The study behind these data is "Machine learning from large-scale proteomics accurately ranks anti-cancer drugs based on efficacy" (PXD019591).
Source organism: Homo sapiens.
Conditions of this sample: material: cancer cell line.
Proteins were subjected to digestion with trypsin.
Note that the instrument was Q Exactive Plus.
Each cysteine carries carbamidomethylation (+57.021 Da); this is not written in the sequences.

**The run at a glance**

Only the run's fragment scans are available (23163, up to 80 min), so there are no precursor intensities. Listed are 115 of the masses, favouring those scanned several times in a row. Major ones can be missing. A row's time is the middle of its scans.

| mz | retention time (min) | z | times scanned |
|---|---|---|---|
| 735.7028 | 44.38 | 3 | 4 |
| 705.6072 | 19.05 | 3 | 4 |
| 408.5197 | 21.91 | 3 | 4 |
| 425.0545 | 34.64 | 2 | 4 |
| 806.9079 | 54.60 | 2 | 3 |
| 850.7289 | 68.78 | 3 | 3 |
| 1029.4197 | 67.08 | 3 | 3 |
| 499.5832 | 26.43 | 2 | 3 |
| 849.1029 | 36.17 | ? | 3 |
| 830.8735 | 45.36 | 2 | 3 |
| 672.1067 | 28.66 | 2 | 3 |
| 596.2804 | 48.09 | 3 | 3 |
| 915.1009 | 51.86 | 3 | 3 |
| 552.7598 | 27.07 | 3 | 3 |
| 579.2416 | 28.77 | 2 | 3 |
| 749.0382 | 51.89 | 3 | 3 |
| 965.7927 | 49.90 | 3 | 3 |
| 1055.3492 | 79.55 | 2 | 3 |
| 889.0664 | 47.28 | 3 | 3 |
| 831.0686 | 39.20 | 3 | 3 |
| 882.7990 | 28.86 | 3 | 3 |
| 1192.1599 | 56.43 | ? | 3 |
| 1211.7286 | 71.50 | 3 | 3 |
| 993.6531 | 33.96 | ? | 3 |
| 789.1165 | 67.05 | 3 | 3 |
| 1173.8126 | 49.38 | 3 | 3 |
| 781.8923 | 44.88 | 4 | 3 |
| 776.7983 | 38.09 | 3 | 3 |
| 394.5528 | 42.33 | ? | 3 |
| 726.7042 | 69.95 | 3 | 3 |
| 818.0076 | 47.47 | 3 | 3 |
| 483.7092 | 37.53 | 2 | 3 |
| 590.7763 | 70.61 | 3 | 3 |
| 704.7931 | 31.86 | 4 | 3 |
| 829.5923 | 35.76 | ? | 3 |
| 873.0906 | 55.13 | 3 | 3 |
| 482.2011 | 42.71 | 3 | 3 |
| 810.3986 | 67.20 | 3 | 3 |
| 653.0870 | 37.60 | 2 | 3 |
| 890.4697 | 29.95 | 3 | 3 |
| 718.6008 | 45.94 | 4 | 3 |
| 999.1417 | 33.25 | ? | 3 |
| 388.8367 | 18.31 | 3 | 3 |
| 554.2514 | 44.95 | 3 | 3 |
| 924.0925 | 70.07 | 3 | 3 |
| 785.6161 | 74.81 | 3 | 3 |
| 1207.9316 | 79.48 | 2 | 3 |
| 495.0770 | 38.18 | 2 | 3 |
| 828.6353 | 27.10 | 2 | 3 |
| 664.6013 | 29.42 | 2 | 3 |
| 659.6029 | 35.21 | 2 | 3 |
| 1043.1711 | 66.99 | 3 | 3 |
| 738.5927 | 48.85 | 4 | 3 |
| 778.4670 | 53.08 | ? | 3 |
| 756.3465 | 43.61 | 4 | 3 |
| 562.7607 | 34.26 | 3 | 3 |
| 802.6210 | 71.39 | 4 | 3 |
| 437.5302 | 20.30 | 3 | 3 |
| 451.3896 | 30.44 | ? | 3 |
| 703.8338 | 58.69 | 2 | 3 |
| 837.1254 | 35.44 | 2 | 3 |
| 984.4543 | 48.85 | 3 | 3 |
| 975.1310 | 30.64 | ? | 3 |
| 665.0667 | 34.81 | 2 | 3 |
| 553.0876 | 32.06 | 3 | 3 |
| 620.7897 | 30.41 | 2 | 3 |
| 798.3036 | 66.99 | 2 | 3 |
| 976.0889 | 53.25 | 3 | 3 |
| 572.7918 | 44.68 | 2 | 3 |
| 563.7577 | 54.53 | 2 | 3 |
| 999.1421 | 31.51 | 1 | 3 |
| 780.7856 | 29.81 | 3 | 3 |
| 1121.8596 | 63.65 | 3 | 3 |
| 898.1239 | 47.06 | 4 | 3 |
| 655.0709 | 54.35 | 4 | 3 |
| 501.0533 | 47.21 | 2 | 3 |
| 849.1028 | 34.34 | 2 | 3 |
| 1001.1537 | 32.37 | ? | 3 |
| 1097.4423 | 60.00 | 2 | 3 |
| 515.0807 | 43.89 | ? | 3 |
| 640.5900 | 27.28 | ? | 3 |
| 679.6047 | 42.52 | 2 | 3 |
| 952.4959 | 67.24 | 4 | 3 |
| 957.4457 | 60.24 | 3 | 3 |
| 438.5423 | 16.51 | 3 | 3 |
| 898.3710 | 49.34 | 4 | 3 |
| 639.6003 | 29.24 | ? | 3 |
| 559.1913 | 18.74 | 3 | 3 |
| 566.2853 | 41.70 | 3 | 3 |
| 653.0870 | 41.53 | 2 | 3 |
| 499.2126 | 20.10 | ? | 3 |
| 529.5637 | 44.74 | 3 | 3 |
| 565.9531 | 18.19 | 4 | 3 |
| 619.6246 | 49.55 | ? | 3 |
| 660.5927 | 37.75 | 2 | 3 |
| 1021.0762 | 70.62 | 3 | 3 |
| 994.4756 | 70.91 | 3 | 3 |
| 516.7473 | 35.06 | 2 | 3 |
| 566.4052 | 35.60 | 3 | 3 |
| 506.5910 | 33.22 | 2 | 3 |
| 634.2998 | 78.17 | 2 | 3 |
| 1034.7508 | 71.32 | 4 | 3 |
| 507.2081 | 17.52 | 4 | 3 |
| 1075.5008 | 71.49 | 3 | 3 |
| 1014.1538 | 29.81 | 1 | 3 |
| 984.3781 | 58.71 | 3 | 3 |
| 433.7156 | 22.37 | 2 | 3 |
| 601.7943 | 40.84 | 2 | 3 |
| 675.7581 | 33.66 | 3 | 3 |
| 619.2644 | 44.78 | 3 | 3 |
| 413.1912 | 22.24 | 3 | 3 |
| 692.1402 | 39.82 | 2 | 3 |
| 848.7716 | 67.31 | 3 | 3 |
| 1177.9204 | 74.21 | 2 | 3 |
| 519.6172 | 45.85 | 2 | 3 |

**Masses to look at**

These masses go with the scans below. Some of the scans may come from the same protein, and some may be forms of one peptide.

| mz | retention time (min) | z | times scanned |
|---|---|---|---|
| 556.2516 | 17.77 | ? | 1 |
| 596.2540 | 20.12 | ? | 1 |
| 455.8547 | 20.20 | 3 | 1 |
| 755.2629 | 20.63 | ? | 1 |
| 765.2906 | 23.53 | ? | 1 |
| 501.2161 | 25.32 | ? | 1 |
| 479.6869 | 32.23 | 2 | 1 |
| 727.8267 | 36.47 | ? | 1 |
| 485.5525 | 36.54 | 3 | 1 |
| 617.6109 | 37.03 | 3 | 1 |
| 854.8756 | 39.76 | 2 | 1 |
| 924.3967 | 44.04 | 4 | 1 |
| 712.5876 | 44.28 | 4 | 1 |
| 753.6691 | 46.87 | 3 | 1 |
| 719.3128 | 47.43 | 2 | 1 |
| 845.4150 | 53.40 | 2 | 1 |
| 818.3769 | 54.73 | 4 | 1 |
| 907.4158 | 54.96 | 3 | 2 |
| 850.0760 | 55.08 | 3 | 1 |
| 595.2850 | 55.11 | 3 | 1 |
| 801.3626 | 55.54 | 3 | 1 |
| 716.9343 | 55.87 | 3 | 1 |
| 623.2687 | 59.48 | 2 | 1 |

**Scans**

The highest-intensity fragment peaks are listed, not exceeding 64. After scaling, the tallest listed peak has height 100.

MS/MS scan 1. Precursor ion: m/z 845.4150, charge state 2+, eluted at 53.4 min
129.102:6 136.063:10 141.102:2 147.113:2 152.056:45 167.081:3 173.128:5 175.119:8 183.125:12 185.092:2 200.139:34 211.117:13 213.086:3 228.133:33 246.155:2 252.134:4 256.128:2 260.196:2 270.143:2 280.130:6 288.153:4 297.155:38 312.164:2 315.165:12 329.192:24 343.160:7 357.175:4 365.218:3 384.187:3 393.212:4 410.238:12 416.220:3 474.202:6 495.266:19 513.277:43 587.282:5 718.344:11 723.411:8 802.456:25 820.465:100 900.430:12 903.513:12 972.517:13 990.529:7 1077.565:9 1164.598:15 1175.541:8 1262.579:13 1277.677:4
Peak identities: 175.12 -> y1; 329.19 -> y3; 416.22 -> y4; 513.28 -> y5; 723.41 -> y7; 820.47 -> y8; 1175.54 -> y11; 1262.58 -> y12; 228.13 -> b2; 315.17 -> b3; 312.16 -> y3-NH3; 495.27 -> y5-H2O; 802.46 -> y8-H2O; 990.53 -> y10-H3PO4; 1077.57 -> y11-H3PO4; 1164.60 -> y12-H3PO4; 1277.68 -> y13-H3PO4; 297.16 -> b3-H2O; 410.24 -> b4-H2O; 200.14 -> a2; 167.08 -> int(PS-H2O); 185.09 -> int(PS); 270.14 -> int(SLS-H2O); 288.15 -> int(SLS)
Top candidate: NLSLSSST(+79.97)PPLPSPGR [90%] or NLSLSSS(+79.97)TPPLPSPGR [5%]
Protein: WAS/WASL-interacting protein family member 1 (WIPF1, O43516)

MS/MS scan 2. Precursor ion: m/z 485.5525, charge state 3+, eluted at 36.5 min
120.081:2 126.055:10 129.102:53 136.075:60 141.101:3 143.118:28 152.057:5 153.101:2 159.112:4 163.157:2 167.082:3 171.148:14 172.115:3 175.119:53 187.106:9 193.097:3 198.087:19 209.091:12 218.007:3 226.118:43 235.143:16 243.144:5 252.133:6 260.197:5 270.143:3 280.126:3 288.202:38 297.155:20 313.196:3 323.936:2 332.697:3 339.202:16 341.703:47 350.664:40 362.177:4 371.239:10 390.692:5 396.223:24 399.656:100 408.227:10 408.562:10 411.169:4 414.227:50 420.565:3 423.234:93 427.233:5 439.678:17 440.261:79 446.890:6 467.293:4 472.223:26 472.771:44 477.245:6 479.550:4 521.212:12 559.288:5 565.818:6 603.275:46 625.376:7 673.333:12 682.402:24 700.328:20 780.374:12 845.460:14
Peak identities: 175.12 -> y1; 288.20 -> y2; 411.17 -> y6++; 439.68 -> y7++; 521.21 -> y8++; 371.24 -> y3-H3PO4; 362.18 -> y6-H3PO4++; 780.37 -> y7-H3PO4; 390.69 -> y7-H3PO4++; 472.22 -> y8-H3PO4++; 198.09 -> b2-H2O; 297.16 -> b3-H2O; 396.22 -> b4-H2O; 559.29 -> b5-H2O; 673.33 -> b7-H2O; 479.55 -> p-H2O+++; 243.14 -> int(GGK); 136.08 -> Imm-Y
Top candidate: QSVVYGGKS(+79.97)T(+79.97)IR [99%]
Protein: U4/U6 small nuclear ribonucleoprotein Prp31 (PRPF31, Q8WWY3)

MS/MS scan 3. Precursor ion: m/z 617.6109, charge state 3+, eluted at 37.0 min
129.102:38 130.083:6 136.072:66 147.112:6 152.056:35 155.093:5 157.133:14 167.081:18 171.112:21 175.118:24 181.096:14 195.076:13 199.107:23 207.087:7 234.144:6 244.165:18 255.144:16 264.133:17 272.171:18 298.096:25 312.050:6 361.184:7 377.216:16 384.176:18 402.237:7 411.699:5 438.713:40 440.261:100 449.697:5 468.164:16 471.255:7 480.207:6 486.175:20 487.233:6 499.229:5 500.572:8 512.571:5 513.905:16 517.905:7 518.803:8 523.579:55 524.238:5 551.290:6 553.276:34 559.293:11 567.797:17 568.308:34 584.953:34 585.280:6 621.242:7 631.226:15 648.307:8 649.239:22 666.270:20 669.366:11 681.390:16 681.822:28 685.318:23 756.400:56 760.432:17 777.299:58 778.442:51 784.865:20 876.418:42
Peak identities: 147.11 -> y1; 234.14 -> y2; 402.24 -> y4; 876.42 -> y8; 438.71 -> y8++; 298.10 -> b2; 486.18 -> b4; 649.24 -> b5; 777.30 -> b6; 129.10 -> y1-H2O; 471.26 -> y5-H3PO4; 681.39 -> y7-H3PO4; 778.44 -> y8-H3PO4; 468.16 -> b4-H2O; 631.23 -> b5-H2O; 621.24 -> a5; 584.95 -> p-H3PO4+++; 480.21 -> int(STYQ)
Top candidate: HCSTYQPTPPLS(+79.97)PASK [99%]
Protein: Sentrin-specific protease 6 (SENP6, Q9GZR1)

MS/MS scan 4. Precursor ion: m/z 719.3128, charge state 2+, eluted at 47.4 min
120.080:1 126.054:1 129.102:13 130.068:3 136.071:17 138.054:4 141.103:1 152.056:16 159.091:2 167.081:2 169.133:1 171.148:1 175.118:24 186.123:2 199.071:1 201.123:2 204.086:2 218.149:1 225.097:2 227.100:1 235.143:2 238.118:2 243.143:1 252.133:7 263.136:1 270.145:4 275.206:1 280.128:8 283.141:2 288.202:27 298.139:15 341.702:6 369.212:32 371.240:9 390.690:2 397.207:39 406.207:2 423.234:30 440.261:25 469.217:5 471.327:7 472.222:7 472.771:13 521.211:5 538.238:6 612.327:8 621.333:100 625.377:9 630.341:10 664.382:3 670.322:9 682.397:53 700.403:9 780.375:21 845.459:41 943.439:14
Compared with scan 2, the neutral mass is about 17.02 Da lighter. Shared peaks include scan 2's y1, y2 and y8++.
Peak identities: 175.12 -> y1; 288.20 -> y2; 469.22 -> y3; 521.21 -> y8++; 199.07 -> b2; 298.14 -> b3; 397.21 -> b4; 371.24 -> y3-H3PO4; 538.24 -> y4-H3PO4; 780.38 -> y7-H3PO4; 390.69 -> y7-H3PO4++; 943.44 -> y8-H3PO4; 472.22 -> y8-H3PO4++; 280.13 -> b3-H2O; 270.15 -> a3; 369.21 -> a4; 670.32 -> p-H3PO4++; 243.14 -> int(GGK); 406.21 -> int(YGGK)
Top candidate: (-17.03)-QSVVYGGKS(+79.97)T(+79.97)IR [98%]
Protein: U4/U6 small nuclear ribonucleoprotein Prp31 (PRPF31, Q8WWY3)

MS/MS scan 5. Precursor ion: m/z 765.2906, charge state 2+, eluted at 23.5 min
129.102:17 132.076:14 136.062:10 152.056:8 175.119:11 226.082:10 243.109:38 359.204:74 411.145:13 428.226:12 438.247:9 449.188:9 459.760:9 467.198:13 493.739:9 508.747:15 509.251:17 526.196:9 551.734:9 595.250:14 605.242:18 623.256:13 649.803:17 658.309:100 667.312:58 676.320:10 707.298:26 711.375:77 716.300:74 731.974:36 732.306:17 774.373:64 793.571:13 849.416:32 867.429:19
Peak identities: 175.12 -> y1; 359.20 -> y3; 526.20 -> y4; 243.11 -> b2; 467.20 -> b4; 428.23 -> y4-H3PO4; 711.38 -> y7-H3PO4; 551.73 -> y10-H3PO4++; 595.25 -> y11-H3PO4++; 226.08 -> b2-NH3; 449.19 -> b4-H2O; 623.26 -> b6-H3PO4; 716.30 -> p-H3PO4++
Top candidate: NQSHSS(+79.97)PSVS(+79.97)PSR [50%] or NQSHS(+79.97)SPSVS(+79.97)PSR [45%]
Protein: E3 ubiquitin-protein ligase RBBP6 (RBBP6, Q7Z6E9)

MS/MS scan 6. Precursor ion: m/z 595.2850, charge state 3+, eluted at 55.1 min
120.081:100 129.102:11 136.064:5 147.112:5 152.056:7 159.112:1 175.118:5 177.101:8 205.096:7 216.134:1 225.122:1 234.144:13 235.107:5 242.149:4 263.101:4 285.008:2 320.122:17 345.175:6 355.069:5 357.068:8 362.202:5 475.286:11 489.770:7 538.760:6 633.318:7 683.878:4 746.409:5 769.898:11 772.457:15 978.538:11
Peak identities: 147.11 -> y1; 234.14 -> y2; 362.20 -> y3; 475.29 -> y4; 772.46 -> y7; 538.76 -> y9++; 205.10 -> b2; 320.12 -> b3; 129.10 -> y1-H2O; 216.13 -> y2-H2O; 345.18 -> y3-NH3; 978.54 -> y9-H3PO4; 489.77 -> y9-H3PO4++; 683.88 -> y12-H3PO4++; 769.90 -> y14-H3PO4++; 177.10 -> a2; 235.11 -> int(DF-CO); 242.15 -> int(LQ); 263.10 -> int(DF); 120.08 -> Imm-F
Top candidate: FGDFLQHS(+79.97)PSILQSK [99%]
Protein: Kinesin-like protein KIF20B (KIF20B, Q96Q89)

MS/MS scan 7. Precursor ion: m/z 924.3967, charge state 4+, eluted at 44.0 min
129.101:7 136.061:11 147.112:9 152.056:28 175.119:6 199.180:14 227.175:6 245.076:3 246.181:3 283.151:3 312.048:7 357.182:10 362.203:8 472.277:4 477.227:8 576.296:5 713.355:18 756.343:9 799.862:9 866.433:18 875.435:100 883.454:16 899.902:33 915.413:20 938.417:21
Peak identities: 147.11 -> y1; 362.20 -> y3; 477.23 -> y4; 576.30 -> y5; 713.36 -> y6; 357.18 -> y6++; 883.45 -> y8; 227.18 -> b2; 756.34 -> b13++; 799.86 -> b14++; 129.10 -> y1-H2O; 866.43 -> y8-NH3; 199.18 -> a2; 899.90 -> p-H3PO4++++; 245.08 -> int(DE)
Top candidate: ILDELDKDDSTHESLSQESES(+79.97)EEDGIHVDSQK [25%] or ILDELDKDDSTHESLSQES(+79.97)ESEEDGIHVDSQK [25%] or ILDELDKDDSTHESLS(+79.97)QESESEEDGIHVDSQK [20%] or ILDELDKDDSTHES(+79.97)LSQESESEEDGIHVDSQK [5%]
Protein: RNA polymerase II-associated protein 3 (RPAP3, Q9H6T3)

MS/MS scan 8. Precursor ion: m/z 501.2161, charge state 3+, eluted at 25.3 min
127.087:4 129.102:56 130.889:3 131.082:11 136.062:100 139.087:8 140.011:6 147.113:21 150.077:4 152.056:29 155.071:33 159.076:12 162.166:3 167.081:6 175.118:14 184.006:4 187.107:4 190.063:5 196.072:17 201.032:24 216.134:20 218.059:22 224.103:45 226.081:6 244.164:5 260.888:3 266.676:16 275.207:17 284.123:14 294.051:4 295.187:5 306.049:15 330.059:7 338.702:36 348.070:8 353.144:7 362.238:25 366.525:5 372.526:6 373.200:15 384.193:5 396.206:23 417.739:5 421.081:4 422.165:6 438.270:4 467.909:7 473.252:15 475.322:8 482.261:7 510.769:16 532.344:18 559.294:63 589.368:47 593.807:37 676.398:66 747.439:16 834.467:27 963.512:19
Peak identities: 147.11 -> y1; 275.21 -> y2; 362.24 -> y3; 475.32 -> y4; 532.34 -> y5; 266.68 -> y5++; 589.37 -> y6; 295.19 -> y6++; 676.40 -> y7; 338.70 -> y7++; 747.44 -> y8; 834.47 -> y9; 417.74 -> y9++; 963.51 -> y10; 482.26 -> y10++; 510.77 -> y11++; 559.29 -> y12++; 373.20 -> y12+++; 218.06 -> b2; 129.10 -> y1-H2O; 473.25 -> y10-H2O++; 593.81 -> y13-H3PO4++; 190.06 -> a2; 131.08 -> int(SA-CO); 159.08 -> int(SA); 216.13 -> int(SK); 284.12 -> int(PGE)
Top candidate: GCS(+79.97)PGESASGGLSKK [99%]
Protein: BCL11 transcription factor A (BCL11A, Q9H165)

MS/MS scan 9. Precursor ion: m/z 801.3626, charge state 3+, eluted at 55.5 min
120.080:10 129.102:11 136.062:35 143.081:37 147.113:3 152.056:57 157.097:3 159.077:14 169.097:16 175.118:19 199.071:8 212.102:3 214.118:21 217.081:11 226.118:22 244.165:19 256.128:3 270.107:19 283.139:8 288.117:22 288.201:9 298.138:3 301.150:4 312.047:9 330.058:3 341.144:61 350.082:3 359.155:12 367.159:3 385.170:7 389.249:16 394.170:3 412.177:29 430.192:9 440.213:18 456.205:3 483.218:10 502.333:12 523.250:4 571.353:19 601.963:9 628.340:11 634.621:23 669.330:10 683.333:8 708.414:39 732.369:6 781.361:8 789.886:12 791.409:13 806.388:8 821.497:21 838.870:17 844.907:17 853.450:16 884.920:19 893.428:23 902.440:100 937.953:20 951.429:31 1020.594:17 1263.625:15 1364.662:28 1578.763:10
Peak identities: 175.12 -> y1; 288.20 -> y2; 389.25 -> y3; 502.33 -> y4; 669.33 -> y5; 806.39 -> y6; 781.36 -> y12++; 838.87 -> y13++; 951.43 -> y15++; 143.08 -> b2; 214.12 -> b3; 301.15 -> b4; 430.19 -> b5; 571.35 -> y5-H3PO4; 708.41 -> y6-H3PO4; 821.50 -> y7-H3PO4; 902.44 -> y7-NH3; 1020.59 -> y9-H3PO4; 1263.63 -> y10-H3PO4; 1364.66 -> y11-H3PO4; 732.37 -> y12-H3PO4++; 1578.76 -> y13-H3PO4; 789.89 -> y13-H3PO4++; 937.95 -> y16-H3PO4++; 283.14 -> b4-H2O; 412.18 -> b5-H2O; 483.22 -> b6-H2O; 159.08 -> int(AS); 169.10 -> int(AP); 199.07 -> int(SE-H2O); 217.08 -> int(SE); 226.12 -> int(PQ); 270.11 -> int(ASE-H2O); 288.12 -> int(ASE); 298.14 -> int(EAP); 341.14 -> int(PQD); 359.16 -> int(AASE); 385.17 -> int(SEAP); 440.21 -> int(PQDV)
Top candidate: AAASEAPQDVTY(+79.97)AQLHS(+79.97)LTLR [90%] or AAASEAPQDVT(+79.97)YAQLHS(+79.97)LTLR [5%]
Protein: Leukocyte immunoglobulin-like receptor subfamily B member 5 (LILRB5, O75023) (or a close relative)

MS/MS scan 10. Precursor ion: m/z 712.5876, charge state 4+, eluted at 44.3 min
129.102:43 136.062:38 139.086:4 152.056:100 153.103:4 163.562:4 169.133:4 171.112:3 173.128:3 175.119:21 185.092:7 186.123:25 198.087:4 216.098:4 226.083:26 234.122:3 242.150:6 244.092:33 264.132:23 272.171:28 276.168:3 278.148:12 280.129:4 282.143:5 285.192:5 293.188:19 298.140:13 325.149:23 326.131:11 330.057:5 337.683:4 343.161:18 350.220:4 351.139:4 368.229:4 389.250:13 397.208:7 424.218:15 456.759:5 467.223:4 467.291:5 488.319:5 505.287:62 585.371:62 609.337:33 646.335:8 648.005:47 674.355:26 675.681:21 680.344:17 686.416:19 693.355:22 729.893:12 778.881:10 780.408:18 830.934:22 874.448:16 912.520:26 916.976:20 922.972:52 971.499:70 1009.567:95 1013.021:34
Peak identities: 175.12 -> y1; 276.17 -> y2; 389.25 -> y3; 488.32 -> y4; 585.37 -> y5; 293.19 -> y5++; 686.42 -> y6; 912.52 -> y8; 456.76 -> y8++; 1009.57 -> y9; 505.29 -> y9++; 778.88 -> y14++; 244.09 -> b2; 343.16 -> b3; 186.12 -> y3-H2O++; 729.89 -> y14-H3PO4++; 780.41 -> y15-H3PO4++; 830.93 -> y16-H3PO4++; 874.45 -> y17-H3PO4++; 922.97 -> y18-H3PO4++; 971.50 -> y19-H3PO4++; 226.08 -> b2-H2O; 325.15 -> b3-H2O; 326.13 -> b3-NH3; 424.22 -> b4-H2O; 609.34 -> b6-H2O; 216.10 -> a2; 185.09 -> int(PS); 264.13 -> int(PPS-H2O); 282.14 -> int(PPS); 285.19 -> int(VGK)
Top candidate: QDVVGKT(+79.97)PPSTTVGSHS(+79.97)PPETPVLTR [70%] or QDVVGKT(+79.97)PPSTTVGS(+79.97)HSPPETPVLTR [25%]
Protein: MYND-type zinc finger-containing chromatin reader ZMYND8 (ZMYND8, Q9ULU4)

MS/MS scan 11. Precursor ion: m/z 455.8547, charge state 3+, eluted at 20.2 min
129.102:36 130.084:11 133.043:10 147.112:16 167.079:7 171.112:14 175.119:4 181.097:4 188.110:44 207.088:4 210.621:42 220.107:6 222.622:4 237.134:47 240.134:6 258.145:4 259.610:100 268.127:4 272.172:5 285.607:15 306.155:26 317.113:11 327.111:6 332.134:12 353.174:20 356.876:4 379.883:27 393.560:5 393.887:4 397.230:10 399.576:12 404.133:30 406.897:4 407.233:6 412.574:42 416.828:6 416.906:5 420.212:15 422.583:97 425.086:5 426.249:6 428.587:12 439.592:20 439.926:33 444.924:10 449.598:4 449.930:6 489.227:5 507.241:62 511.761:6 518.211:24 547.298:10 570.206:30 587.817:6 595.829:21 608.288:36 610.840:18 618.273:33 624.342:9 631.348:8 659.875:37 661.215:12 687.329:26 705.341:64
Peak identities: 147.11 -> y1; 420.21 -> y4; 507.24 -> y5; 608.29 -> y6; 705.34 -> y7; 353.17 -> y7++; 237.13 -> b2; 404.13 -> b3; 661.22 -> b5; 129.10 -> y1-H2O; 130.08 -> y1-NH3; 258.15 -> y2-H2O; 489.23 -> y5-H2O; 687.33 -> y7-H2O; 306.16 -> b3-H3PO4; 425.09 -> int(S(+79.97)PC); 133.04 -> Imm-C(cam)
Top candidate: VHS(+79.97)PCPTSGSEK [99%]
Protein: RNA-binding region-containing protein 3 (RNPC3, Q96LT9)

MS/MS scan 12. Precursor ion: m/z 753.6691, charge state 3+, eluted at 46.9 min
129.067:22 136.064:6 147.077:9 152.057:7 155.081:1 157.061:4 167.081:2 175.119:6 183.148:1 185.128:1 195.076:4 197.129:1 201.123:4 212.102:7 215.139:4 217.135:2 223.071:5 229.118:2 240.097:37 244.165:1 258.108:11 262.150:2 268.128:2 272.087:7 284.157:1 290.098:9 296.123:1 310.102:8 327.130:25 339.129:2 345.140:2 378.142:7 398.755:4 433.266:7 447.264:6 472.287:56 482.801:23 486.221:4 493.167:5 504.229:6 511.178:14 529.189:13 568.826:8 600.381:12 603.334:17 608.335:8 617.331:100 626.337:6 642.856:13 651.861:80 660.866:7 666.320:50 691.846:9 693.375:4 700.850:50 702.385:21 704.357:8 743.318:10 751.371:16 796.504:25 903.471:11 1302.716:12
Peak identities: 175.12 -> y1; 262.15 -> y2; 472.29 -> y4; 600.38 -> y5; 796.50 -> y7; 398.76 -> y7++; 258.11 -> b2; 345.14 -> b3; 433.27 -> y8-H3PO4++; 482.80 -> y9-H3PO4++; 568.83 -> y11-H3PO4++; 660.87 -> y13-H3PO4++; 700.85 -> y13-H2O++; 751.37 -> y14-H3PO4++; 240.10 -> b2-H2O; 327.13 -> b3-H2O; 529.19 -> b5-H2O; 743.32 -> b7-H3PO4; 272.09 -> int(SSD-H2O); 290.10 -> int(SSD)
Top candidate: EQSSDLT(+79.97)PSGDVS(+79.97)PVKPLSR [55%] or EQSSDLTPS(+79.97)GDVS(+79.97)PVKPLSR [45%]
Protein: Microprocessor complex subunit DGCR8 (DGCR8, Q8WYQ5)

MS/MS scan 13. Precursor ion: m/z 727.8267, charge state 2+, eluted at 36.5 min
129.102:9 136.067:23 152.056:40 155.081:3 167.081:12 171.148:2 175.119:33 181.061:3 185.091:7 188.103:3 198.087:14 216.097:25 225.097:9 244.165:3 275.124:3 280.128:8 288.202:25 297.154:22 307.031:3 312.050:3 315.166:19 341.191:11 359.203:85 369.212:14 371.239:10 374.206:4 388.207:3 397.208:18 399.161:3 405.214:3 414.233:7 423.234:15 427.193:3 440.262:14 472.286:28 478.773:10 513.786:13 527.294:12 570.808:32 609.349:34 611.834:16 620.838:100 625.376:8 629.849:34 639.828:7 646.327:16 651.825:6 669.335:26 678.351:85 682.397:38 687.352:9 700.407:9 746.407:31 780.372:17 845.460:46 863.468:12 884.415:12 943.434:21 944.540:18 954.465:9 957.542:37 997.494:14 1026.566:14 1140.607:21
Against scan 4, the neutral mass is about 17.03 Da heavier. The peaks in common include that scan's y1 and y2. Moved by the same mass: that scan's b2 to 216.10, b3 to 315.17, b4 to 414.23.
Peak identities: 175.12 -> y1; 288.20 -> y2; 216.10 -> b2; 315.17 -> b3; 414.23 -> b4; 371.24 -> y3-H3PO4; 700.41 -> y7-H3PO4; 780.37 -> y7-H2O; 943.43 -> y8-H3PO4; 198.09 -> b2-H2O; 297.15 -> b3-H2O; 397.21 -> b4-NH3; 188.10 -> a2
Top candidate: QSVVY(+79.97)GGKST(+79.97)IR [80%] or QSVVY(+79.97)GGKS(+79.97)TIR [15%]
Protein: U4/U6 small nuclear ribonucleoprotein Prp31 (PRPF31, Q8WWY3)

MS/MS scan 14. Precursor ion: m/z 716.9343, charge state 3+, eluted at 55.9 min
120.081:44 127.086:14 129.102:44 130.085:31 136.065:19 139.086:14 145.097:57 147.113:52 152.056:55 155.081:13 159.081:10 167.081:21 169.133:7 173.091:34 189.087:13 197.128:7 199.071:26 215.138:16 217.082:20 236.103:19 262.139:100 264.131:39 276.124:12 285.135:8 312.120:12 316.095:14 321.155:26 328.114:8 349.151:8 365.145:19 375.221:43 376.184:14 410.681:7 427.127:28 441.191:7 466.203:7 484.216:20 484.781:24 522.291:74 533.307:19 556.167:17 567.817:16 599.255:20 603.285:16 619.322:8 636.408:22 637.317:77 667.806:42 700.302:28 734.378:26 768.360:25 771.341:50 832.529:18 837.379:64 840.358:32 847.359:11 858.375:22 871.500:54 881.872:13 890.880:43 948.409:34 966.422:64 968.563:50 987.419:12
Peak identities: 147.11 -> y1; 262.14 -> y2; 375.22 -> y3; 522.29 -> y4; 637.32 -> y5; 768.36 -> y6; 173.09 -> b2; 484.22 -> b5; 129.10 -> y1-H2O; 130.09 -> y1-NH3; 837.38 -> y7-H3PO4; 966.42 -> y8-H3PO4; 155.08 -> b2-H2O; 466.20 -> b5-H2O; 700.30 -> b7-H3PO4; 771.34 -> b8-H3PO4; 858.38 -> b9-H3PO4; 987.42 -> b10-H3PO4; 145.10 -> a2; 189.09 -> int(TS); 199.07 -> int(SE-H2O); 217.08 -> int(SE); 285.14 -> int(HF); 376.18 -> int(DFL); 120.08 -> Imm-F
Top candidate: ATSSHFS(+79.97)ASEES(+79.97)MDFLDK [75%] or ATSSHFSAS(+79.97)EES(+79.97)MDFLDK [15%]
Protein: MYND-type zinc finger-containing chromatin reader ZMYND8 (ZMYND8, Q9ULU4)

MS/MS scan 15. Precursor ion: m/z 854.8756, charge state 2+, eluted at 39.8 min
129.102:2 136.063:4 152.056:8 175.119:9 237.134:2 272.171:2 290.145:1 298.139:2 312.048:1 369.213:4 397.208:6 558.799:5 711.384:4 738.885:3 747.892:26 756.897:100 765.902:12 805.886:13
Peak identities: 175.12 -> y1; 290.15 -> y2; 298.14 -> b3; 397.21 -> b4; 369.21 -> a4; 805.89 -> p-H3PO4++
Top candidate: (-17.03)-QSVVY(+79.97)GGKS(+79.97)TIRDR [35%] or (-17.03)-QSVVYGGKS(+79.97)T(+79.97)IRDR [30%] or (-17.03)-QSVVY(+79.97)GGKST(+79.97)IRDR [20%]
Protein: U4/U6 small nuclear ribonucleoprotein Prp31 (PRPF31, Q8WWY3)

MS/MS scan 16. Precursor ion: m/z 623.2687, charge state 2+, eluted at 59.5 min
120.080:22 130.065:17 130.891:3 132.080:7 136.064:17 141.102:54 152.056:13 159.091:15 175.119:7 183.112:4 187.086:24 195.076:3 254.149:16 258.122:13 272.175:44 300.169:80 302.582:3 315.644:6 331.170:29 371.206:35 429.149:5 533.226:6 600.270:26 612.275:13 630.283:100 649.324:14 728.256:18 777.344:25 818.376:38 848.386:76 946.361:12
Peak identities: 175.12 -> y1; 429.15 -> y3; 728.26 -> y6; 946.36 -> y8; 300.17 -> b2; 371.21 -> b3; 331.17 -> y3-H3PO4; 533.23 -> y5-H3PO4; 630.28 -> y6-H3PO4; 315.64 -> y6-H3PO4++; 777.34 -> y7-H3PO4; 848.39 -> y8-H3PO4; 272.18 -> a2; 258.12 -> int(WA); 120.08 -> Imm-F; 159.09 -> Imm-W
Top candidate: LWAFPSDS(+79.97)SR [50%] or LWAFPSDSS(+79.97)R [45%]
Protein: HMG box transcription factor BBX (BBX, Q8WY36)

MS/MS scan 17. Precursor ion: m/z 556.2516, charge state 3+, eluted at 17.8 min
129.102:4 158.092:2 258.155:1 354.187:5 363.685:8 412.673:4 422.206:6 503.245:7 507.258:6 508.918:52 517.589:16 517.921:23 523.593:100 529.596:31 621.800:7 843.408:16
Peak identities: 843.41 -> y9; 422.21 -> y9++; 621.80 -> y12++; 258.16 -> b2; 412.67 -> b6++; 158.09 -> y1-NH3; 363.69 -> b6-H3PO4++; 523.59 -> p-H3PO4+++
Top candidate: RTS(+79.97)NERPGSGQGQGR [55%]
Protein: Smad nuclear-interacting protein 1 (SNIP1, Q8TAD8), if the peptide is right

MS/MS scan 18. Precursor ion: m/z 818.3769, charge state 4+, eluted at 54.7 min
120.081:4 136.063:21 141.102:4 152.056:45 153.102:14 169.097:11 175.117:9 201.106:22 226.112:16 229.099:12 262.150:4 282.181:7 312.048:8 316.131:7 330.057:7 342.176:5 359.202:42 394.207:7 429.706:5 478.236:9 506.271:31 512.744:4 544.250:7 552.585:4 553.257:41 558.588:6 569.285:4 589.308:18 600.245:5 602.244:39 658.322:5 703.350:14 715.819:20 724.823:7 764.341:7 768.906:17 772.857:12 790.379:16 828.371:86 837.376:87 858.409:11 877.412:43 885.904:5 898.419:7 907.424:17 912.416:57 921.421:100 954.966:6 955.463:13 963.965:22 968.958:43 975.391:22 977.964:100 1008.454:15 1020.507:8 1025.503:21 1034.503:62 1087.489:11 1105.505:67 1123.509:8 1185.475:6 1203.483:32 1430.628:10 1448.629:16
Peak identities: 175.12 -> y1; 262.15 -> y2; 359.20 -> y3; 506.27 -> y4; 975.39 -> y8; 1203.48 -> y10; 602.24 -> y10++; 1448.63 -> b12; 724.82 -> b12++; 837.38 -> b14++; 558.59 -> b14+++; 885.90 -> b15++; 921.42 -> b16++; 977.96 -> b17++; 1034.50 -> b18++; 342.18 -> y3-NH3; 589.31 -> y5-H3PO4; 703.35 -> y6-H3PO4; 790.38 -> y7-H3PO4; 877.41 -> y8-H3PO4; 1008.45 -> y9-H3PO4; 1105.51 -> y10-H3PO4; 1185.48 -> y10-H2O; 553.26 -> y10-H3PO4++; 1430.63 -> b12-H2O; 715.82 -> b12-H2O++; 764.34 -> b13-H2O++; 828.37 -> b14-H2O++; 912.42 -> b16-H2O++; 968.96 -> b17-H2O++; 1025.50 -> b18-H2O++; 141.10 -> int(PA-CO); 169.10 -> int(PA); 201.11 -> int(PM-CO); 229.10 -> int(PM); 282.18 -> int(PAL); 316.13 -> int(PMS); 394.21 -> int(PQPA); 120.08 -> Imm-F
Top candidate: ENDEDDVHQRPLPQPALLPMSSNT(+79.97)FPSR [98%]
Protein: Lymphocyte cytosolic protein 2 (LCP2, Q13094)

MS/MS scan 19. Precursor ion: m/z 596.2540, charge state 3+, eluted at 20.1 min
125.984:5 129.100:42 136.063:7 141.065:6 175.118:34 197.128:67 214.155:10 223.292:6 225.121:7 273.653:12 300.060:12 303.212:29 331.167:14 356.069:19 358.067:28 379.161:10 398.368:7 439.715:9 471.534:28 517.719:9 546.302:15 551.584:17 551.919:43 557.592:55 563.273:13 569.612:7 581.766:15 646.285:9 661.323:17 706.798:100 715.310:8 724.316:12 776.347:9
Peak identities: 175.12 -> y1; 303.21 -> y2; 546.30 -> y4; 273.65 -> y4++; 661.32 -> y5; 331.17 -> y5++; 776.35 -> y6; 517.72 -> y8++; 581.77 -> y9++; 646.29 -> y10++; 724.32 -> y12-H3PO4++; 225.12 -> b2-NH3; 214.16 -> a2
Top candidate: QIS(+79.97)SEKEEDDNEKR [55%] or QISS(+79.97)EKEEDDNEKR [45%]
Protein: Protein CDV3 homolog (CDV3, Q9UKY7)

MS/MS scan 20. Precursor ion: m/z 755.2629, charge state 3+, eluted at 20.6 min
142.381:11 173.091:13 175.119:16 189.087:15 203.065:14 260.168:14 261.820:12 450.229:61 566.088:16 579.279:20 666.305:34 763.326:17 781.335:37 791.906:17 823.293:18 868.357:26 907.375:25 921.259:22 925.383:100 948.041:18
Peak identities: 175.12 -> y1; 450.23 -> y4; 579.28 -> y5; 666.31 -> y6; 781.34 -> y7; 868.36 -> y8; 925.38 -> y9; 921.26 -> b8; 763.33 -> y7-H2O; 907.38 -> y9-H2O; 823.29 -> b8-H3PO4; 173.09 -> a2; 189.09 -> int(ST); 203.07 -> int(SD)
Top candidate: AEGHS(+79.97)DDESDSEGSDSESTSR [80%] or AEGHSDDES(+79.97)DSEGSDSESTSR [5%]
Protein: Serine/threonine-protein kinase 26 (STK26, Q9P289)

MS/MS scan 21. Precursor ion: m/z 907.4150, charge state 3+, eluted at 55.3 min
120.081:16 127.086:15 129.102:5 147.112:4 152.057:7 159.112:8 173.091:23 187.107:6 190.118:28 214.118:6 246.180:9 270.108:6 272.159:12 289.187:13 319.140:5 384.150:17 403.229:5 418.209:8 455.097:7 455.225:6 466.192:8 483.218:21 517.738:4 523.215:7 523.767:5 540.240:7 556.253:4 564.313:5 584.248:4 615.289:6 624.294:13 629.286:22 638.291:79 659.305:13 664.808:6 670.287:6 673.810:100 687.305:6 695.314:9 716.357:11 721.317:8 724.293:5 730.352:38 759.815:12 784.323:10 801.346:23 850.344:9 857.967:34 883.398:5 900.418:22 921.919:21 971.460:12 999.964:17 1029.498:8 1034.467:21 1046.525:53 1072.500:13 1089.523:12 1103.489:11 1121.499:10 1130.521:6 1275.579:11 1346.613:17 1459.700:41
Peak identities: none
Top candidate: unassigned

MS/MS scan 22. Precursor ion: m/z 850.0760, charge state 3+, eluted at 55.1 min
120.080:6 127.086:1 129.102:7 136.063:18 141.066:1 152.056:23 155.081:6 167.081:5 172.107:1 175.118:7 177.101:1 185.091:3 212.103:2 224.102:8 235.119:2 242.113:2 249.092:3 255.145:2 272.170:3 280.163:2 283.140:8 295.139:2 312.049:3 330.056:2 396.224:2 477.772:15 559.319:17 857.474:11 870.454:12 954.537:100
Peak identities: 175.12 -> y1; 559.32 -> y5; 280.16 -> y5++; 954.54 -> y10; 477.77 -> y10++; 249.09 -> b2; 172.11 -> y3-H2O++; 185.09 -> b2-CH4SO; 127.09 -> int(GP-CO); 155.08 -> int(GP); 212.10 -> int(GPG); 224.10 -> int(GPS-H2O); 242.11 -> int(GPS); 283.14 -> int(PGGA); 396.22 -> int(PGGAL)
Top candidate: M(+15.99)TSS(+79.97)PVGPGTASAGPSLPGGALPTSVR [35%] or M(+15.99)TS(+79.97)SPVGPGTASAGPSLPGGALPTSVR [10%] or M(+15.99)TSSPVGPGTAS(+79.97)AGPSLPGGALPTSVR [5%] or M(+15.99)TSSPVGPGTASAGPS(+79.97)LPGGALPTSVR [5%]
Protein: Nuclear receptor coactivator 6 (NCOA6, Q14686), if the peptide is right

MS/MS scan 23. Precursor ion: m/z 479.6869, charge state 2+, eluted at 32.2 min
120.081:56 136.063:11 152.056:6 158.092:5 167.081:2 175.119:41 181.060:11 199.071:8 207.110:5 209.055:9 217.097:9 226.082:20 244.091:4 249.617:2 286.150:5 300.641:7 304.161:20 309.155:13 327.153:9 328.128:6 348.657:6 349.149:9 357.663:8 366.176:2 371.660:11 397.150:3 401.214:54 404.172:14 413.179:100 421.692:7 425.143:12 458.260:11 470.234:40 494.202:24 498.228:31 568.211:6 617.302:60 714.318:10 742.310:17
Peak identities: 175.12 -> y1; 304.16 -> y2; 401.21 -> y3; 568.21 -> y4; 244.09 -> b2; 158.09 -> y1-NH3; 286.15 -> y2-H2O; 470.23 -> y4-H3PO4; 617.30 -> y5-H3PO4; 309.16 -> y5-H3PO4++; 366.18 -> y6-H3PO4++; 226.08 -> b2-H2O; 120.08 -> Imm-F
Top candidate: ENFS(+79.97)PER [98%]
Protein: E3 ubiquitin-protein ligase RBBP6 (RBBP6, Q7Z6E9)

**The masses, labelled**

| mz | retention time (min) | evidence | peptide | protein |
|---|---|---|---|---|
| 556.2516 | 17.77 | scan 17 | RTS(+79.97)NERPGSGQGQGR (uncertain) | SNIP1, if the peptide is right |
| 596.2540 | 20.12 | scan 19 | QIS(+79.97)SEKEEDDNEKR (site uncertain) | CDV3 |
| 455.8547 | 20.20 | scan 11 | VHS(+79.97)PCPTSGSEK | RNPC3 |
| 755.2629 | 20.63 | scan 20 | AEGHS(+79.97)DDESDSEGSDSESTSR (site uncertain) | STK26 |
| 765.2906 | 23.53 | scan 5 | NQSHSS(+79.97)PSVS(+79.97)PSR (site uncertain) | RBBP6 |
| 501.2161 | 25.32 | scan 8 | GCS(+79.97)PGESASGGLSKK | BCL11A |
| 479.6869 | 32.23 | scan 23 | ENFS(+79.97)PER | RBBP6 |
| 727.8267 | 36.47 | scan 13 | QSVVY(+79.97)GGKST(+79.97)IR (site uncertain) | PRPF31 |
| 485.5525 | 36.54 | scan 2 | QSVVYGGKS(+79.97)T(+79.97)IR | PRPF31 |
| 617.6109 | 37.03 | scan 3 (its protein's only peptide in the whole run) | HCSTYQPTPPLS(+79.97)PASK | SENP6 (rests on one peptide) |
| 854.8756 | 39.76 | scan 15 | (-17.03)-QSVVY(+79.97)GGKS(+79.97)TIRDR (site uncertain) | PRPF31 |
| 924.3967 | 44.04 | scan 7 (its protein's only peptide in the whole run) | ILDELDKDDSTHESLSQESES(+79.97)EEDGIHVDSQK (site uncertain) | RPAP3 (rests on one peptide) |
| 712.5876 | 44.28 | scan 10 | QDVVGKT(+79.97)PPSTTVGSHS(+79.97)PPETPVLTR (site uncertain) | ZMYND8 |
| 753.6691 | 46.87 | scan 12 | EQSSDLT(+79.97)PSGDVS(+79.97)PVKPLSR (site uncertain) | DGCR8 |
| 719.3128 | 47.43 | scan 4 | (-17.03)-QSVVYGGKS(+79.97)T(+79.97)IR | PRPF31 |
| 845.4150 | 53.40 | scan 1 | NLSLSSST(+79.97)PPLPSPGR (site uncertain) | WIPF1 |
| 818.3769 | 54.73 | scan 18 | ENDEDDVHQRPLPQPALLPMSSNT(+79.97)FPSR | LCP2 |
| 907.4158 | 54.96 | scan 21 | unknown | - |
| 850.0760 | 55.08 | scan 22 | M(+15.99)TSS(+79.97)PVGPGTASAGPSLPGGALPTSVR (only a guess) | NCOA6, if the peptide is right |
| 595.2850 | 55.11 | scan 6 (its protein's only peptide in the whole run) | FGDFLQHS(+79.97)PSILQSK | KIF20B (rests on one peptide) |
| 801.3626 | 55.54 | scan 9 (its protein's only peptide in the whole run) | AAASEAPQDVTY(+79.97)AQLHS(+79.97)LTLR (site uncertain) | LILRB5 (or a close relative) (rests on one peptide) |
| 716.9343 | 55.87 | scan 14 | ATSSHFS(+79.97)ASEES(+79.97)MDFLDK (site uncertain) | ZMYND8 |
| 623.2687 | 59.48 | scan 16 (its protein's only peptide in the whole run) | LWAFPSDS(+79.97)SR (site uncertain) | BBX (rests on one peptide) |

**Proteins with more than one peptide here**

- Scans 2, 4, 13 and 15: 2 peptides of U4/U6 small nuclear ribonucleoprotein Prp31 (PRPF31, Q8WWY3). These scans cover residues 431-444 of its 499 residues.
- Scans 5 and 23: 2 peptides of E3 ubiquitin-protein ligase RBBP6 (RBBP6, Q7Z6E9). These scans cover residues 858-864 and 1690-1702 of its 1792 residues.
- Scans 10 and 14: 2 peptides of MYND-type zinc finger-containing chromatin reader ZMYND8 (ZMYND8, Q9ULU4). These scans cover residues 454-471 and 740-765 of its 1186 residues.